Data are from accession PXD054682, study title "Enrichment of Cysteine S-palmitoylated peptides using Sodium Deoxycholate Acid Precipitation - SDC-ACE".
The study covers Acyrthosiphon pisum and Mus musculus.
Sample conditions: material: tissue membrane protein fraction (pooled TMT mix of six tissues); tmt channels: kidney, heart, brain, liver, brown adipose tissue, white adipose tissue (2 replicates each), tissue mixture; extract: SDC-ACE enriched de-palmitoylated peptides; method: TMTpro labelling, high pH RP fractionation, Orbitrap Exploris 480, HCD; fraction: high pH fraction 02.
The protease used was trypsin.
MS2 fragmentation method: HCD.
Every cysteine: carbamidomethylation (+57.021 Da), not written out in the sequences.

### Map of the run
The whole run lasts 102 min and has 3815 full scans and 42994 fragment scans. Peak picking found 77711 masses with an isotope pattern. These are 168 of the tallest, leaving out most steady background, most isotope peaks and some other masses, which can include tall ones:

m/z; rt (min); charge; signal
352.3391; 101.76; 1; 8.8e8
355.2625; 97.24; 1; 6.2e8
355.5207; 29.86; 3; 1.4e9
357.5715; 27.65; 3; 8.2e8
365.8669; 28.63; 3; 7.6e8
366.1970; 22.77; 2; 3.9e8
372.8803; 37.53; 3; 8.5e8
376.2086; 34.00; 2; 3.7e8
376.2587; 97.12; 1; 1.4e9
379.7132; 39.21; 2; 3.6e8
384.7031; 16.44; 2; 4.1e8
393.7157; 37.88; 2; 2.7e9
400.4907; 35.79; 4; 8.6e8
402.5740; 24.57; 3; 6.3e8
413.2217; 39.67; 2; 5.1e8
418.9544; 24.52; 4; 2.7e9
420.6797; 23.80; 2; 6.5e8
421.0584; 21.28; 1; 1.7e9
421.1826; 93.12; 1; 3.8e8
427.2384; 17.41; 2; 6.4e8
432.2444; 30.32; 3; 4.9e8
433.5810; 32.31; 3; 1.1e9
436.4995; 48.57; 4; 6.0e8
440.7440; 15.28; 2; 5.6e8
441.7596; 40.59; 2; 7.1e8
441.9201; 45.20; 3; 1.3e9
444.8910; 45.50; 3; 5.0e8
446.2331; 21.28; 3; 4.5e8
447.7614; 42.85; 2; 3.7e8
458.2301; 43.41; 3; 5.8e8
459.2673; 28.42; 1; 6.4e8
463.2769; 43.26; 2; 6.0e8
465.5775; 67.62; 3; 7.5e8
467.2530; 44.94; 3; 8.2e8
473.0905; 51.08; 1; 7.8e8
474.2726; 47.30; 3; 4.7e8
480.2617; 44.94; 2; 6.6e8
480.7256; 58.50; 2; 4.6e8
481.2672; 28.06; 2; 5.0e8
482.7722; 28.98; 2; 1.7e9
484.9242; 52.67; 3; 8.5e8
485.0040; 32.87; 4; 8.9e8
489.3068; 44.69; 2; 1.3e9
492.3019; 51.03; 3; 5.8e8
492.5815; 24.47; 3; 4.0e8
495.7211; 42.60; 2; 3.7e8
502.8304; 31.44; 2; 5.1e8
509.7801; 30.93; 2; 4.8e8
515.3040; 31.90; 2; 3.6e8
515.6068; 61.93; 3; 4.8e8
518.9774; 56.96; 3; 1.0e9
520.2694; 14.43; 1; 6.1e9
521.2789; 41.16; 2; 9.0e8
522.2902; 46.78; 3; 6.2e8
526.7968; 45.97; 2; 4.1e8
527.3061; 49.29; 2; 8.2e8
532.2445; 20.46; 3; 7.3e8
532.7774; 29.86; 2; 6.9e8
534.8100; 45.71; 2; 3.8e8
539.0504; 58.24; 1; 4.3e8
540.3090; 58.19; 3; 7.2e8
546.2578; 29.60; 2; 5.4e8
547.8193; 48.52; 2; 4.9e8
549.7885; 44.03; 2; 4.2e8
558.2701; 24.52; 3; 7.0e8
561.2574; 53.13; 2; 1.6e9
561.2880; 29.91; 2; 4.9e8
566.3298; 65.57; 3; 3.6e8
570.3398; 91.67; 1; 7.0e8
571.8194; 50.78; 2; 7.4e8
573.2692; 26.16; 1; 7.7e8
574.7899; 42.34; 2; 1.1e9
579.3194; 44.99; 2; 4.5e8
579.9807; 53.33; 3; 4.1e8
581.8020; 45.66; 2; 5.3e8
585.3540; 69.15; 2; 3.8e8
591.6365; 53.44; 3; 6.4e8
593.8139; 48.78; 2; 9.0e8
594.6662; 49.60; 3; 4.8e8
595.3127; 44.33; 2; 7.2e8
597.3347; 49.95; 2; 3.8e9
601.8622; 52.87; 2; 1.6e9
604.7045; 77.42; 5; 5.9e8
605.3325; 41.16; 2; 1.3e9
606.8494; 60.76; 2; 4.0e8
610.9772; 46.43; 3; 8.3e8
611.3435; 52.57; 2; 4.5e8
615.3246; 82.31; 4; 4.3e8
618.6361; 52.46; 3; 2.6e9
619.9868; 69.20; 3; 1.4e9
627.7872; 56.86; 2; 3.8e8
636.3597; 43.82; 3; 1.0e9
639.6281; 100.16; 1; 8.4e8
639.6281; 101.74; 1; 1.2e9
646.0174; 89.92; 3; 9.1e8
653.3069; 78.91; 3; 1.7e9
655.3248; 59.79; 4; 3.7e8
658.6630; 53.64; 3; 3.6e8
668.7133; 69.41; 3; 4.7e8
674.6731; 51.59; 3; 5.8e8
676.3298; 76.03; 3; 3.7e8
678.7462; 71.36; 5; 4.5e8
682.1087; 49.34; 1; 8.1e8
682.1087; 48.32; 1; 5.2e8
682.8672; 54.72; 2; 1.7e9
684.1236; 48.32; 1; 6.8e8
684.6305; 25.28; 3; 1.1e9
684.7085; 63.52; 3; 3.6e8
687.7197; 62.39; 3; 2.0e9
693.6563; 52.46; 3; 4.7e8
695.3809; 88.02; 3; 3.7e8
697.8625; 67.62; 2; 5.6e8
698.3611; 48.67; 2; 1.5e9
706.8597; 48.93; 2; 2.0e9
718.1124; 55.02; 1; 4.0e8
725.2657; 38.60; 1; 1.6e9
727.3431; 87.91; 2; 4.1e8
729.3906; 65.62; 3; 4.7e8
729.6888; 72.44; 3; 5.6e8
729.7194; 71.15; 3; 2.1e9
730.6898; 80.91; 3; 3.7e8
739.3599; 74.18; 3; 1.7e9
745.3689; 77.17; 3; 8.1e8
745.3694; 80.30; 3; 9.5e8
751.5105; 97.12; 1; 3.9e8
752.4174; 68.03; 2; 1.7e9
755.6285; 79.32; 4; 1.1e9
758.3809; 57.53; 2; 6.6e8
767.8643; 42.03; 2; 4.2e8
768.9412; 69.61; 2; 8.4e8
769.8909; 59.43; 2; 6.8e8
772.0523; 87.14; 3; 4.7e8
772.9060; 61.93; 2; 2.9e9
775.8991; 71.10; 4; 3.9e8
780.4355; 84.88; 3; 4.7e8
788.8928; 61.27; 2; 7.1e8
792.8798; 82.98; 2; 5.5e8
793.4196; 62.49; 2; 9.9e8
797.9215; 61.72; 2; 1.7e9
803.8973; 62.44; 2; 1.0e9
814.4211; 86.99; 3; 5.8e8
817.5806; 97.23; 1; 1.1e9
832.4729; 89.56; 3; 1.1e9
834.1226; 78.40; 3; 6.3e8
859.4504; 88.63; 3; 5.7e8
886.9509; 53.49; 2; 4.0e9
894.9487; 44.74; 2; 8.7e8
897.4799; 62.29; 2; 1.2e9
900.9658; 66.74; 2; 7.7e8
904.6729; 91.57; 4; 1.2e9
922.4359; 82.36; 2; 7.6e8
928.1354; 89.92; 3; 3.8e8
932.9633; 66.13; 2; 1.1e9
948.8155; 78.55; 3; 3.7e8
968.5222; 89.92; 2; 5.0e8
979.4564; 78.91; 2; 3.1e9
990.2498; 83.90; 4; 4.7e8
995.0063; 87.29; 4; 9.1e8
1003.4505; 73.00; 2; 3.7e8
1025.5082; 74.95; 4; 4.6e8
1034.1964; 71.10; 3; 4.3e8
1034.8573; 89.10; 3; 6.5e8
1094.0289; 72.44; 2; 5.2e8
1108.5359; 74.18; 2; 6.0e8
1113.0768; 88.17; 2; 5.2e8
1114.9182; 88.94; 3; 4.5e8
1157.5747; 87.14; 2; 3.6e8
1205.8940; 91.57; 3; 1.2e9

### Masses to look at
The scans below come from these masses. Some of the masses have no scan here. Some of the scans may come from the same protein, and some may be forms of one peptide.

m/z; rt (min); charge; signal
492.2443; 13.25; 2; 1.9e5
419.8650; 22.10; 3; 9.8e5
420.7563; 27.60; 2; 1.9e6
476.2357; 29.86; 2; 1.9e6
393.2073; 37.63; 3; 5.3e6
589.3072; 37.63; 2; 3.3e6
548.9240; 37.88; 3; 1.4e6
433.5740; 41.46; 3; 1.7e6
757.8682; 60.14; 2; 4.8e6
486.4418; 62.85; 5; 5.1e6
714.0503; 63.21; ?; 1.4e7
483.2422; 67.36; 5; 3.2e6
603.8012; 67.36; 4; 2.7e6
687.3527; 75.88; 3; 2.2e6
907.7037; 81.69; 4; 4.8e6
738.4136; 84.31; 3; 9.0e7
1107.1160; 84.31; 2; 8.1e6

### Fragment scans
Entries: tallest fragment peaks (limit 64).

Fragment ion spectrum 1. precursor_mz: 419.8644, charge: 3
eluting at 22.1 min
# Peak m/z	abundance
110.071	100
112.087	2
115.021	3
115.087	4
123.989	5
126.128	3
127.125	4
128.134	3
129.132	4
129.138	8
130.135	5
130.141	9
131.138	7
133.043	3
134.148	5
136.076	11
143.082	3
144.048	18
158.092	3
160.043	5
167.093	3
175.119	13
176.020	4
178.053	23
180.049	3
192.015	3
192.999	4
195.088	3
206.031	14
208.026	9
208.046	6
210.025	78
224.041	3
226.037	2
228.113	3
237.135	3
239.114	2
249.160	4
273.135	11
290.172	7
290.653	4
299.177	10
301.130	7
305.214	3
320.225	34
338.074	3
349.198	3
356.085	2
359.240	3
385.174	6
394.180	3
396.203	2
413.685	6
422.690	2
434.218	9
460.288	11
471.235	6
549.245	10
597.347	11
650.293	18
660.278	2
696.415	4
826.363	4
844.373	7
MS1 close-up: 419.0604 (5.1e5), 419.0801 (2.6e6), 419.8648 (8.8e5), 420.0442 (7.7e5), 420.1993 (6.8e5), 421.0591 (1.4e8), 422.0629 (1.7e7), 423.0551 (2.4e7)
Proposed sequence: HYLGHTDCVR
Estimated probability: 0.99
Interpreted peaks: 110.071 is Imm-H, 112.087 is Imm-R-NH3, 133.043 is Imm-C(cam), 136.076 is Imm-Y, 158.092 is y(1)-NH3, 175.119 is y(1), 273.135 is a(2), 301.130 is b(2), 385.174 is y(6)-H2O++, 394.180 is y(6)++, 396.203 is b(3)-H2O, 413.685 is y(7)-H2O++, 422.690 is y(7)++, 434.218 is y(3), 471.235 is b(4), 549.245 is y(4), 650.293 is y(5), 826.363 is y(7)-H2O, 844.373 is y(7)

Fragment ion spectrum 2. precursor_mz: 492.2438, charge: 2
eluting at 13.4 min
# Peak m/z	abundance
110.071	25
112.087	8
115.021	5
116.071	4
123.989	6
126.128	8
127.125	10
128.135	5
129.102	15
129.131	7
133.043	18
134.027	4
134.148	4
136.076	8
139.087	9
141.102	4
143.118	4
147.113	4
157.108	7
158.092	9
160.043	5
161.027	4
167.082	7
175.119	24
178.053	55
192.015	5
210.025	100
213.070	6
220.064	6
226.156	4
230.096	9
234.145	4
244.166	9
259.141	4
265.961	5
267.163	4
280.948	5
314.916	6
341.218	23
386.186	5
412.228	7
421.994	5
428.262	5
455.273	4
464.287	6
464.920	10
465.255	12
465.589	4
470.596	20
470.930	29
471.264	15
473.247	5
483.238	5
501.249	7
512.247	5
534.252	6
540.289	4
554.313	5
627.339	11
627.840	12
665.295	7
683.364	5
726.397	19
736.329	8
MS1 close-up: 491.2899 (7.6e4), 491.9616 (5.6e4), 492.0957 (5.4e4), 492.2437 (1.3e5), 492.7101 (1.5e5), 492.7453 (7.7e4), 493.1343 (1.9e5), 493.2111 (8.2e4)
Proposed sequence: CPPKCPPK
Estimated probability: 0.99
Interpreted peaks: 129.102 is y(1)-H2O, 133.043 is a(1), 147.113 is y(1), 226.156 is y(2)-H2O, 230.096 is a(2), 244.166 is y(2), 341.218 is y(3), 412.228 is y(7)++, 483.238 is b(4), 501.249 is y(4), 726.397 is y(6)

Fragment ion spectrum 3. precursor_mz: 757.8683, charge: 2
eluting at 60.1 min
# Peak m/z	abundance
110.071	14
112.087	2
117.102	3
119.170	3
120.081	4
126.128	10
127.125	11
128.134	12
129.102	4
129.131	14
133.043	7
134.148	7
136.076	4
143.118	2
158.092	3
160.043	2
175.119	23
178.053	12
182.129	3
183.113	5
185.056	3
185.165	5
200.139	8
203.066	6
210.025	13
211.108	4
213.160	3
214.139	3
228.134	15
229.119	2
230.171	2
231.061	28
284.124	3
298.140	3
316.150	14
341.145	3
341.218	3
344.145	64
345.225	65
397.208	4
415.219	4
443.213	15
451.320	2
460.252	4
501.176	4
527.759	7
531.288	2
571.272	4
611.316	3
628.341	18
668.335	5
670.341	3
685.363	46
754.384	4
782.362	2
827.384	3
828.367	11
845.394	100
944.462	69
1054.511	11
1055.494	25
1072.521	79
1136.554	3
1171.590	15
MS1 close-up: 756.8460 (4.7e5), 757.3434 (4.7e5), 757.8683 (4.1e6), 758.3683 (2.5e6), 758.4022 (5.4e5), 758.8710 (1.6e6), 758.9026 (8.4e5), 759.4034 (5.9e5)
Proposed sequence: DDLVQVCGPADGIR
Estimated probability: 0.99
Interpreted peaks: 112.087 is Imm-R-NH3, 133.043 is Imm-C(cam), 158.092 is y(1)-NH3, 175.119 is y(1), 185.165 is internal LV-CO, 200.139 is internal VQ-CO, 203.066 is a(2), 213.160 is internal LV, 228.134 is internal VQ, 229.119 is internal DL, 231.061 is b(2), 284.124 is internal PAD, 316.150 is a(3), 341.145 is internal GPAD, 341.218 is internal LVQ, 344.145 is b(3), 345.225 is y(3), 415.219 is a(4), 443.213 is b(4), 460.252 is y(4), 527.759 is y(10)-H2O++, 531.288 is y(5), 571.272 is b(5), 611.316 is y(6)-NH3, 628.341 is y(6), 668.335 is y(7)-NH3, 670.341 is b(6), 685.363 is y(7), 827.384 is y(8)-H2O, 828.367 is y(8)-NH3, 845.394 is y(8), 944.462 is y(9), 1054.511 is y(10)-H2O, 1072.521 is y(10), 1171.590 is y(11)

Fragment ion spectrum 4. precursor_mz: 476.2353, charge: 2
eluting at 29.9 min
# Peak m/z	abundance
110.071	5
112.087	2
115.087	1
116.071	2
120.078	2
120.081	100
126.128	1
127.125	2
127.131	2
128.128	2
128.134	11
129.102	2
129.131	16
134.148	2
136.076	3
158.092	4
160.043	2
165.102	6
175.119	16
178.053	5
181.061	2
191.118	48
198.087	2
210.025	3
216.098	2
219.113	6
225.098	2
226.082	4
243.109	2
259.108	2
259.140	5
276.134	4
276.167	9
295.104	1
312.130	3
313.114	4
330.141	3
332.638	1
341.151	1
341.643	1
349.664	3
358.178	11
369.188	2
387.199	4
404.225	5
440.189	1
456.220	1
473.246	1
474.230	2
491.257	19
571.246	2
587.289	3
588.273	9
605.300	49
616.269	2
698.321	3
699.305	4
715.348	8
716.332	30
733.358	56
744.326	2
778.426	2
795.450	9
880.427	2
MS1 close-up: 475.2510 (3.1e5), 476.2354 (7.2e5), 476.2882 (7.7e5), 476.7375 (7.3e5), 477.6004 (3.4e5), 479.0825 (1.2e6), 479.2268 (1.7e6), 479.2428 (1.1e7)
Proposed sequence: AFQNSQTR
Estimated probability: 0.99
Interpreted peaks: 112.087 is Imm-R-NH3, 120.081 is Imm-F, 158.092 is y(1)-NH3, 175.119 is y(1), 191.118 is a(2), 198.087 is internal SQ-H2O, 216.098 is internal SQ, 219.113 is b(2), 243.109 is internal QN, 259.140 is y(2)-NH3, 276.134 is internal FQ, 276.167 is y(2), 330.141 is b(3)-NH3, 358.178 is y(6)-H2O++, 387.199 is y(3)-NH3, 404.225 is y(3), 473.246 is y(4)-H2O, 474.230 is y(4)-NH3, 491.257 is y(4), 587.289 is y(5)-H2O, 588.273 is y(5)-NH3, 605.300 is y(5), 715.348 is y(6)-H2O, 716.332 is y(6)-NH3, 733.358 is y(6), 880.427 is y(7)

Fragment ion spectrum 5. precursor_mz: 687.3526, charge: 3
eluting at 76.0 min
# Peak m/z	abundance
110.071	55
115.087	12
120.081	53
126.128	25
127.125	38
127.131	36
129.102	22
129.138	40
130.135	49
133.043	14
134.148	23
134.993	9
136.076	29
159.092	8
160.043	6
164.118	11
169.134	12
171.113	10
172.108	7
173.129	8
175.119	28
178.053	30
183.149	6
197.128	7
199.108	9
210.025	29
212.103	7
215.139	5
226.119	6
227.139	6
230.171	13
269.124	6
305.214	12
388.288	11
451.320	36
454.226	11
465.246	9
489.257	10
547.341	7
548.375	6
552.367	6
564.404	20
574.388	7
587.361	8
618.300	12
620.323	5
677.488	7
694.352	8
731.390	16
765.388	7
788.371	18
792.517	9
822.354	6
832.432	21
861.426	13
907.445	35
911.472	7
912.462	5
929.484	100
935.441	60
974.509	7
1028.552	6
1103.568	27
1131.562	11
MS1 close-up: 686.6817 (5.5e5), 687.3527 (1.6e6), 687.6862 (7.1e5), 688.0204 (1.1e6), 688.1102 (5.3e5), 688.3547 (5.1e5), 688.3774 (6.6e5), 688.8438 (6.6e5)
Proposed sequence: LTCRAEGFPVPTIEWQR
Estimated probability: 0.99
Interpreted peaks: 120.081 is Imm-F, 133.043 is Imm-C(cam), 159.092 is Imm-W, 175.119 is y(1), 197.128 is b(2)-H2O, 215.139 is b(2), 465.246 is y(7)++, 489.257 is y(3), 618.300 is y(4), 731.390 is y(5), 765.388 is y(13)++, 788.371 is b(7), 832.432 is y(6), 907.445 is a(8), 911.472 is y(7)-H2O, 912.462 is y(7)-NH3, 929.484 is y(7), 935.441 is b(8), 1028.552 is y(8), 1103.568 is a(10), 1131.562 is b(10)

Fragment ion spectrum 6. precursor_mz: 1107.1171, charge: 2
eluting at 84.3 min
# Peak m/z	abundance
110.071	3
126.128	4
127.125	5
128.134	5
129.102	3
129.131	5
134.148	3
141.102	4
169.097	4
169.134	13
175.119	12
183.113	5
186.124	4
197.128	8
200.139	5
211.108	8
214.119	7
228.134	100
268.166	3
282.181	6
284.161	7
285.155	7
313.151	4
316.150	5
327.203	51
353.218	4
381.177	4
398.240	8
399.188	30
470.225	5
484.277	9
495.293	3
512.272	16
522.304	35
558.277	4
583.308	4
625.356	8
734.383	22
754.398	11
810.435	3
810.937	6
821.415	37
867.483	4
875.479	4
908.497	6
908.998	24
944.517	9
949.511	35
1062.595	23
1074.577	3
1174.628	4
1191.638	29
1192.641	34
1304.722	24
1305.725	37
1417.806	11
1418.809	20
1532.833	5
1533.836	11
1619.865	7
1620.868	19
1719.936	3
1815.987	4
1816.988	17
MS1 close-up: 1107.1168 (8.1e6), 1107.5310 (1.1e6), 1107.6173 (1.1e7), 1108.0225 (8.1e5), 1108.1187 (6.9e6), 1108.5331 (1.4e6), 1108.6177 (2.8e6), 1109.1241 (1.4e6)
Proposed sequence: LNVAPVSDIIEIKSPDTFVR
Estimated probability: 0.99
Interpreted peaks: 141.102 is internal AP-CO, 169.097 is internal AP, 169.134 is internal PV-CO, 175.119 is y(1), 186.124 is internal NV-CO, 197.128 is internal PV, 200.139 is a(2), 211.108 is b(2)-NH3, 214.119 is internal NV, 228.134 is b(2), 268.166 is internal VAP, 284.161 is internal PVS, 285.155 is internal NVA, 316.150 is internal SDI, 327.203 is b(3), 398.240 is b(4), 399.188 is internal PVSD, 495.293 is b(5), 512.272 is internal PVSDI, 522.304 is y(4), 625.356 is internal PVSDII, 734.383 is y(6), 810.435 is y(14)++, 821.415 is y(7), 908.497 is y(16)++, 949.511 is y(8), 1062.595 is y(9), 1191.638 is y(10), 1192.641 is y(10) 13C, 1304.722 is y(11), 1305.725 is y(11) 13C, 1417.806 is y(12), 1532.833 is y(13), 1619.865 is y(14), 1815.987 is y(16)

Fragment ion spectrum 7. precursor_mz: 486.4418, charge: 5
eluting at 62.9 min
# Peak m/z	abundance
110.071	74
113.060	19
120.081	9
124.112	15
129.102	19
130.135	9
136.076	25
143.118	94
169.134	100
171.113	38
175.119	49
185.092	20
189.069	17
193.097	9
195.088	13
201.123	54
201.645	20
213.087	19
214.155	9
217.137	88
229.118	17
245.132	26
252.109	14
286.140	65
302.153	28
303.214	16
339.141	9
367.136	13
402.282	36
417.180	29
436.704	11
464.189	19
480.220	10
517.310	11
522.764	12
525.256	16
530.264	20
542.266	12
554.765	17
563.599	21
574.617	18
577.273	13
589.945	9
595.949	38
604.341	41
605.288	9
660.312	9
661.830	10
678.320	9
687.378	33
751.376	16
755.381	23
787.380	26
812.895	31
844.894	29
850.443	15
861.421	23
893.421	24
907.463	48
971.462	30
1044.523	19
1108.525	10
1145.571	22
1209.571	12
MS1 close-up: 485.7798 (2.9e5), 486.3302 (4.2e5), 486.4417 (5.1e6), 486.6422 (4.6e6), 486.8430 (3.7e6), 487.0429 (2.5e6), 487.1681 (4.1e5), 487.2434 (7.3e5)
Proposed sequence: IMGLDLPDGGHLTHGYM[Oxidation]SDVKR
Estimated probability: 0.99
Interpreted peaks: 110.071 is Imm-H, 136.076 is Imm-Y, 143.118 is internal GL-CO, 171.113 is internal GL, 175.119 is y(1), 185.092 is internal PD-CO, 189.069 is internal MG, 195.088 is internal GH, 201.123 is internal LD-CO, 201.645 is y(3)++, 213.087 is internal PD, 217.137 is a(2), 229.118 is internal LD, 245.132 is b(2), 252.109 is internal GGH, 286.140 is internal GLD, 302.153 is b(3), 303.214 is y(2), 367.136 is internal DGGH, 402.282 is y(3), 417.180 is internal MGLD, 464.189 is internal PDGGH, 517.310 is y(4), 522.764 is y(9)-CH4SO++, 525.256 is y(14)+++, 530.264 is b(5), 554.765 is y(9)++, 563.599 is y(15)+++, 577.273 is internal PDGGHL, 595.949 is y(16)+++, 604.341 is y(5), 605.288 is y(10)++, 661.830 is y(11)++, 687.378 is y(6)-CH4SO, 751.376 is y(6), 755.381 is y(14)-CH4SO++, 787.380 is y(14)++, 812.895 is y(15)-CH4SO++, 844.894 is y(15)++, 850.443 is y(7)-CH4SO, 861.421 is y(16)-CH4SO++, 893.421 is y(16)++, 907.463 is y(8)-CH4SO, 971.462 is y(8), 1044.523 is y(9)-CH4SO, 1108.525 is y(9), 1145.571 is y(10)-CH4SO, 1209.571 is y(10)

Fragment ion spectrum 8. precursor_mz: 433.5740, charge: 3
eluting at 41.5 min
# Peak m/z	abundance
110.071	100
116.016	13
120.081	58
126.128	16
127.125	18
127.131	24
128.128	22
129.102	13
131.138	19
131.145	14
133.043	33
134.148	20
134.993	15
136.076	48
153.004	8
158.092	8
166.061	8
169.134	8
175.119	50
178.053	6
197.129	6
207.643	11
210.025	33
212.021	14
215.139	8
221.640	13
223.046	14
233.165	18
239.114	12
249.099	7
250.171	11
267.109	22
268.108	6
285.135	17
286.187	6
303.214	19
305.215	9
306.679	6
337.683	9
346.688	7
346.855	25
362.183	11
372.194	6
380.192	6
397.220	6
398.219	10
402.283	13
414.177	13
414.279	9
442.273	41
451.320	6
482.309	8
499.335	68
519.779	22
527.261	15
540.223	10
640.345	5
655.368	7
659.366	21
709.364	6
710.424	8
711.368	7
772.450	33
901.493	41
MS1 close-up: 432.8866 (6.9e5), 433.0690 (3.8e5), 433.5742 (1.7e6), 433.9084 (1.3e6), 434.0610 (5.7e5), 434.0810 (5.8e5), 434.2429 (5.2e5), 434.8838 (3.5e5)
Proposed sequence: LFHELCPVKR
Estimated probability: 0.99
Interpreted peaks: 110.071 is Imm-H, 120.081 is Imm-F, 133.043 is Imm-C(cam), 158.092 is y(1)-NH3, 169.134 is internal PV-CO, 175.119 is y(1), 197.129 is internal PV, 233.165 is a(2), 239.114 is internal HE-CO, 249.099 is internal HE-H2O, 250.171 is y(4)++, 267.109 is internal HE, 285.135 is internal FH, 286.187 is y(2)-NH3, 303.214 is y(2), 346.855 is y(8)+++, 362.183 is internal HEL-H2O, 380.192 is internal HEL, 398.219 is b(3), 402.283 is y(3), 414.177 is internal FHE, 482.309 is y(4)-NH3, 499.335 is y(4), 519.779 is y(8)++, 527.261 is b(4), 540.223 is internal HELC, 640.345 is b(5), 659.366 is y(5), 772.450 is y(6), 901.493 is y(7)

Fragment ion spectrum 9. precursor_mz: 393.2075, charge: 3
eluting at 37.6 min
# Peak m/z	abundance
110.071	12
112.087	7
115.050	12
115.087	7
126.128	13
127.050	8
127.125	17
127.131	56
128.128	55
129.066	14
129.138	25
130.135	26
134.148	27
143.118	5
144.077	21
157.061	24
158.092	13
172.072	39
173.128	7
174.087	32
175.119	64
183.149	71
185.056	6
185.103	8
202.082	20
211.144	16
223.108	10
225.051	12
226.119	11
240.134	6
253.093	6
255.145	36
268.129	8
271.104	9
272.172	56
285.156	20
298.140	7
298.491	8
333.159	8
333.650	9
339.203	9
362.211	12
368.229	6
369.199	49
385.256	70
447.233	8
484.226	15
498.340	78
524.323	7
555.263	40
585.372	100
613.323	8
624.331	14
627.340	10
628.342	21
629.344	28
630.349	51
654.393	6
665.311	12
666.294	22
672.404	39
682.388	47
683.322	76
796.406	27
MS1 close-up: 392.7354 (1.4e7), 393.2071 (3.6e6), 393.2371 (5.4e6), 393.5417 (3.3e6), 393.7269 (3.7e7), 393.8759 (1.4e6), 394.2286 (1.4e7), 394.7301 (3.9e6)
Proposed sequence: NGLPIQADGHR
Estimated probability: 0.99
Interpreted peaks: 110.071 is Imm-H, 112.087 is Imm-R-NH3, 144.077 is a(2), 158.092 is y(1)-NH3, 172.072 is b(2), 175.119 is y(1), 185.103 is y(3)++, 268.129 is b(3)-NH3, 285.156 is b(3), 298.491 is y(8)+++, 333.159 is y(6)-H2O++, 333.650 is y(6)-NH3++, 339.203 is internal PIQ, 369.199 is y(3), 447.233 is y(8)++, 484.226 is y(4), 555.263 is y(5), 665.311 is y(6)-H2O, 666.294 is y(6)-NH3, 683.322 is y(6), 796.406 is y(7)

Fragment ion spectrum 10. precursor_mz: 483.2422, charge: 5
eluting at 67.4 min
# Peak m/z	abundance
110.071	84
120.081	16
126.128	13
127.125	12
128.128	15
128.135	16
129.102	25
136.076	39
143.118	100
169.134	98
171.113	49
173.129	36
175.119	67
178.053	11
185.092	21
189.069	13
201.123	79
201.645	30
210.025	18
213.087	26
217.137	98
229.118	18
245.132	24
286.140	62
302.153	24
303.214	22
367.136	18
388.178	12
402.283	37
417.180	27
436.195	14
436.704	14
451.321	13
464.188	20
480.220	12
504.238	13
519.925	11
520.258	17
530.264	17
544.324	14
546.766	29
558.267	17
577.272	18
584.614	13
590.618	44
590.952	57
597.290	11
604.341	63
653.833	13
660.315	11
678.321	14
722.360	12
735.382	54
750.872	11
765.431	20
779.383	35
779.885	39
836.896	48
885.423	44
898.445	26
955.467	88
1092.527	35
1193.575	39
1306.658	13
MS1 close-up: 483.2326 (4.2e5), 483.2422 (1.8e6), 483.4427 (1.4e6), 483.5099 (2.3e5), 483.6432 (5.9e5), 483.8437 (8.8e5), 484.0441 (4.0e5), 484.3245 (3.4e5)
Relative to scan 7, the neutral mass is about 16.00 Da lighter. Recurring here: scan 7's b(2), b(3), b(5), y(1), y(2), y(3), y(3)++ and y(5). Shifted by that mass, divided by the ion's charge: that scan's y(6) to 735.382, y(8) to 955.467, y(9) to 1092.527, y(9)++ to 546.766, y(10) to 1193.575.
Proposed sequence: IMGLDLPDGGHLTHGYMSDVKR
Estimated probability: 0.99
Interpreted peaks: 110.071 is Imm-H, 136.076 is Imm-Y, 143.118 is internal GL-CO, 171.113 is internal GL, 175.119 is y(1), 185.092 is internal PD-CO, 189.069 is internal MG, 201.123 is internal LD-CO, 201.645 is y(3)++, 213.087 is internal PD, 217.137 is a(2), 229.118 is internal LD, 245.132 is b(2), 286.140 is internal GLD, 302.153 is b(3), 303.214 is y(2), 367.136 is internal DGGH, 402.283 is y(3), 417.180 is internal MGLD, 464.188 is internal PDGGH, 519.925 is y(14)+++, 520.258 is y(14)+++ 13C, 530.264 is b(5), 546.766 is y(9)++, 558.267 is y(15)+++, 577.272 is internal PDGGHL, 590.618 is y(16)+++, 590.952 is y(16)+++ 13C, 597.290 is y(10)++, 604.341 is y(5), 653.833 is y(11)++, 722.360 is y(12)++, 735.382 is y(6), 750.872 is y(13)++, 779.383 is y(14)++, 779.885 is y(14)++ 13C, 836.896 is y(15)++, 885.423 is y(16)++, 898.445 is y(7), 955.467 is y(8), 1092.527 is y(9), 1193.575 is y(10), 1306.658 is y(11)

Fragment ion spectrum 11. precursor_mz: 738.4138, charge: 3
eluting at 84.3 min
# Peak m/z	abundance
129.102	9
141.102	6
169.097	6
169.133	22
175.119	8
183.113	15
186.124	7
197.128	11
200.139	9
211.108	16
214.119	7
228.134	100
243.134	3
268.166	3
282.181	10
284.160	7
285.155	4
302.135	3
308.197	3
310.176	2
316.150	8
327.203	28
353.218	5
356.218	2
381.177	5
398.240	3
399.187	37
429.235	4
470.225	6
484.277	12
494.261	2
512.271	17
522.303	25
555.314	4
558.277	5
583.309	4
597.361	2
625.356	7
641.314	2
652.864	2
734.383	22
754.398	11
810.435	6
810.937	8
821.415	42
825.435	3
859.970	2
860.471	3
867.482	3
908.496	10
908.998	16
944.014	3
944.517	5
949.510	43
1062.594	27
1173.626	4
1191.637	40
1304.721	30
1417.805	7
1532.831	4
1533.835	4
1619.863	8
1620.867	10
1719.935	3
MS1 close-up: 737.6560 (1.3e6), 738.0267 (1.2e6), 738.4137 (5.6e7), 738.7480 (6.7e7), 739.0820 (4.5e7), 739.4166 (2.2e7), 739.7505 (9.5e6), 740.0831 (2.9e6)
Same neutral mass as scan 6, at another charge and at about the same time. The peaks in common include scan 6's y(9), y(10), y(11), y(12), y(13), y(14), y(14)++ and y(16)++.
Proposed sequence: LNVAPVSDIIEIKSPDTFVR
Estimated probability: 0.99
Interpreted peaks: 141.102 is internal AP-CO, 169.097 is internal AP, 169.133 is internal PV-CO, 175.119 is y(1), 186.124 is internal NV-CO, 197.128 is internal PV, 200.139 is a(2), 211.108 is b(2)-NH3, 214.119 is internal NV, 228.134 is b(2), 243.134 is internal IE, 268.166 is internal VAP, 284.160 is internal PVS, 285.155 is internal NVA, 302.135 is internal VSD, 310.176 is b(3)-NH3, 316.150 is internal SDI, 327.203 is b(3), 356.218 is internal IIE, 398.240 is b(4), 399.187 is internal PVSD, 429.235 is internal SDII, 512.271 is internal PVSDI, 522.303 is y(4), 625.356 is internal PVSDII, 652.864 is y(11)++, 734.383 is y(6), 810.435 is y(14)++, 810.937 is y(14)++ 13C, 821.415 is y(7), 859.970 is y(15)++, 860.471 is y(15)++ 13C, 908.496 is y(16)++, 908.998 is y(16)++ 13C, 944.014 is y(17)++, 944.517 is y(17)++ 13C, 949.510 is y(8), 1062.594 is y(9), 1173.626 is y(10)-H2O, 1191.637 is y(10), 1304.721 is y(11), 1417.805 is y(12), 1532.831 is y(13), 1533.835 is y(13) 13C, 1619.863 is y(14), 1620.867 is y(14) 13C

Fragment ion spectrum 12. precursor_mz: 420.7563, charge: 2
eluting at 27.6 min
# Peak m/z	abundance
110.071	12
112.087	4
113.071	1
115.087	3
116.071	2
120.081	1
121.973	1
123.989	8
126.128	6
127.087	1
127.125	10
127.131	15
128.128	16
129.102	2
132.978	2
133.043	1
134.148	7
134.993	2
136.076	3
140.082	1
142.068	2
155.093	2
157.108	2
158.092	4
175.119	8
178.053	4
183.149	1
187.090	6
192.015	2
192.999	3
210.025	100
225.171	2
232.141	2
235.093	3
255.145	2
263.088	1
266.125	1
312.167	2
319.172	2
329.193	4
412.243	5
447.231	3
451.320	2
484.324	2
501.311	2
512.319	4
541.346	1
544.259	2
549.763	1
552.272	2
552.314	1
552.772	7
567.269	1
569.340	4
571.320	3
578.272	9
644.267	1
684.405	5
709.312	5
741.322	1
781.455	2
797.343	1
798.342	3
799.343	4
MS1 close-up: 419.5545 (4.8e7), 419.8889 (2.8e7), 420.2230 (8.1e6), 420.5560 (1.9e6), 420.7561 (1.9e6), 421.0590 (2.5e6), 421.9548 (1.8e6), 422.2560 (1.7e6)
Proposed sequence: RLLEGPR
Estimated probability: 0.90
Interpreted peaks: 112.087 is Imm-R-NH3, 157.108 is y(1)-H2O, 158.092 is y(1)-NH3, 175.119 is y(1), 255.145 is y(2)-NH3, 312.167 is y(3)-NH3, 329.193 is y(3), 412.243 is precursor-NH3++, 484.324 is a(4), 512.319 is b(4), 541.346 is a(5), 552.314 is b(5)-NH3, 569.340 is b(5), 571.320 is y(5), 684.405 is y(6)

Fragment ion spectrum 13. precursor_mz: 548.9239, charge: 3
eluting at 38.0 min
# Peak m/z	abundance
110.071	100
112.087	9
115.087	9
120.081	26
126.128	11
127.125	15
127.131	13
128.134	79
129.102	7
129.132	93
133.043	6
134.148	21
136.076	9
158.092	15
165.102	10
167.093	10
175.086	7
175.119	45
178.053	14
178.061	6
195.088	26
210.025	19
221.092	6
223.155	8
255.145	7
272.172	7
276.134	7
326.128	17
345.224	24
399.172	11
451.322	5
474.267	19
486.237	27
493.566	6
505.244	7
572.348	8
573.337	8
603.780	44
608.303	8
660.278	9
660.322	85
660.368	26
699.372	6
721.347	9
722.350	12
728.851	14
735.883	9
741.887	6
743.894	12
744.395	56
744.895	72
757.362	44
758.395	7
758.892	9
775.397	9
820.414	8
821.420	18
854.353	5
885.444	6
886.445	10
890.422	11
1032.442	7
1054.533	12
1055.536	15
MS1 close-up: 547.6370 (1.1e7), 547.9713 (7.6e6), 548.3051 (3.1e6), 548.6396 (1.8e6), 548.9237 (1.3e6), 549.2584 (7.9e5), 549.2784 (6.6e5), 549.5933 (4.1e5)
Proposed sequence: MGHLCRDDSVEGLR
Estimated probability: 0.99
Interpreted peaks: 110.071 is Imm-H, 112.087 is Imm-R-NH3, 133.043 is Imm-C(cam), 158.092 is y(1)-NH3, 175.119 is y(1), 326.128 is b(3), 345.224 is y(3), 474.267 is y(4), 486.237 is y(12)+++, 505.244 is y(13)+++, 573.337 is y(5), 603.780 is y(10)++, 660.322 is y(11)++, 660.368 is y(6), 728.851 is y(12)++, 757.362 is y(13)++, 775.397 is y(7), 890.422 is y(8)

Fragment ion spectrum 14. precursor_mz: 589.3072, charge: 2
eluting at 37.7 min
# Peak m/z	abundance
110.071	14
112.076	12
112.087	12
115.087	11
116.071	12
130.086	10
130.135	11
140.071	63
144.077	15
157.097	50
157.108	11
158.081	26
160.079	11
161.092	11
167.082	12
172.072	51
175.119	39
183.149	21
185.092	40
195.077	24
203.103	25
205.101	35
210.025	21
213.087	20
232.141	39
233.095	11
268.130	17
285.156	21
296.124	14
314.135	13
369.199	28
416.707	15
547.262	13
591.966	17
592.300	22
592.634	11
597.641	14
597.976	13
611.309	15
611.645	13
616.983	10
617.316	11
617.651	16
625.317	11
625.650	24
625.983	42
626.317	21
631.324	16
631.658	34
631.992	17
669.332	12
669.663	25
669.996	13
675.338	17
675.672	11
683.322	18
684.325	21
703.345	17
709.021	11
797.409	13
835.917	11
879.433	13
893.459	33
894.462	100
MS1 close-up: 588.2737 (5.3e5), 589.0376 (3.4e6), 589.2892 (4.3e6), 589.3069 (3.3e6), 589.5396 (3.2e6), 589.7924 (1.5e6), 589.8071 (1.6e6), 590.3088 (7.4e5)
The same neutral mass as scan 9, at another charge and at about the same time. Shared peaks include that scan's b(2), b(3), y(1), y(3) and y(6).
Proposed sequence: NGLPIQADGHR
Estimated probability: 0.95
Interpreted peaks: 110.071 is Imm-H, 112.087 is Imm-R-NH3, 144.077 is a(2), 157.108 is y(1)-H2O, 172.072 is b(2), 175.119 is y(1), 268.130 is b(3)-NH3, 285.156 is b(3), 369.199 is y(3), 683.322 is y(6), 893.459 is y(8)

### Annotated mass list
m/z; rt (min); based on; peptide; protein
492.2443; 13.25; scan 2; CPPKCPPK; Lce1b
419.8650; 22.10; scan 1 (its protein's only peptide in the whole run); HYLGHTDCVR; Eml4 (rests on one peptide)
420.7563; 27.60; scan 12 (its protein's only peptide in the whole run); RLLEGPR; Prrt3 (rests on one peptide)
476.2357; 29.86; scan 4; AFQNSQTR; Uqcrc2
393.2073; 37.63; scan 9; NGLPIQADGHR; Papln
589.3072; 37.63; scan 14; NGLPIQADGHR; Papln
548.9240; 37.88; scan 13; MGHLCRDDSVEGLR; Vps36
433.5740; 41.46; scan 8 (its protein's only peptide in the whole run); LFHELCPVKR; Dnajc16 (rests on one peptide)
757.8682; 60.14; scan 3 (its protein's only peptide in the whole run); DDLVQVCGPADGIR; Tfcp2l1 (rests on one peptide)
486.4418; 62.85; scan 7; IMGLDLPDGGHLTHGYM[Oxidation]SDVKR; Shmt2
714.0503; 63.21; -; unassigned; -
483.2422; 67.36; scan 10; IMGLDLPDGGHLTHGYMSDVKR; Shmt2
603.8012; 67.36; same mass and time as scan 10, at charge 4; IMGLDLPDGGHLTHGYMSDVKR; Shmt2
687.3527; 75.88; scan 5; LTCRAEGFPVPTIEWQR; Papln
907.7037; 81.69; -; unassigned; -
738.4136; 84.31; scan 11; LNVAPVSDIIEIKSPDTFVR; Etfa
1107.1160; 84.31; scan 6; LNVAPVSDIIEIKSPDTFVR; Etfa

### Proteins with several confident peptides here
- Scans 5, 9 and 14: 2 peptides of Papilin (Papln, Q9EPX2). These scans cover residues 1063-1079 and 1168-1178 of its 1280 residues.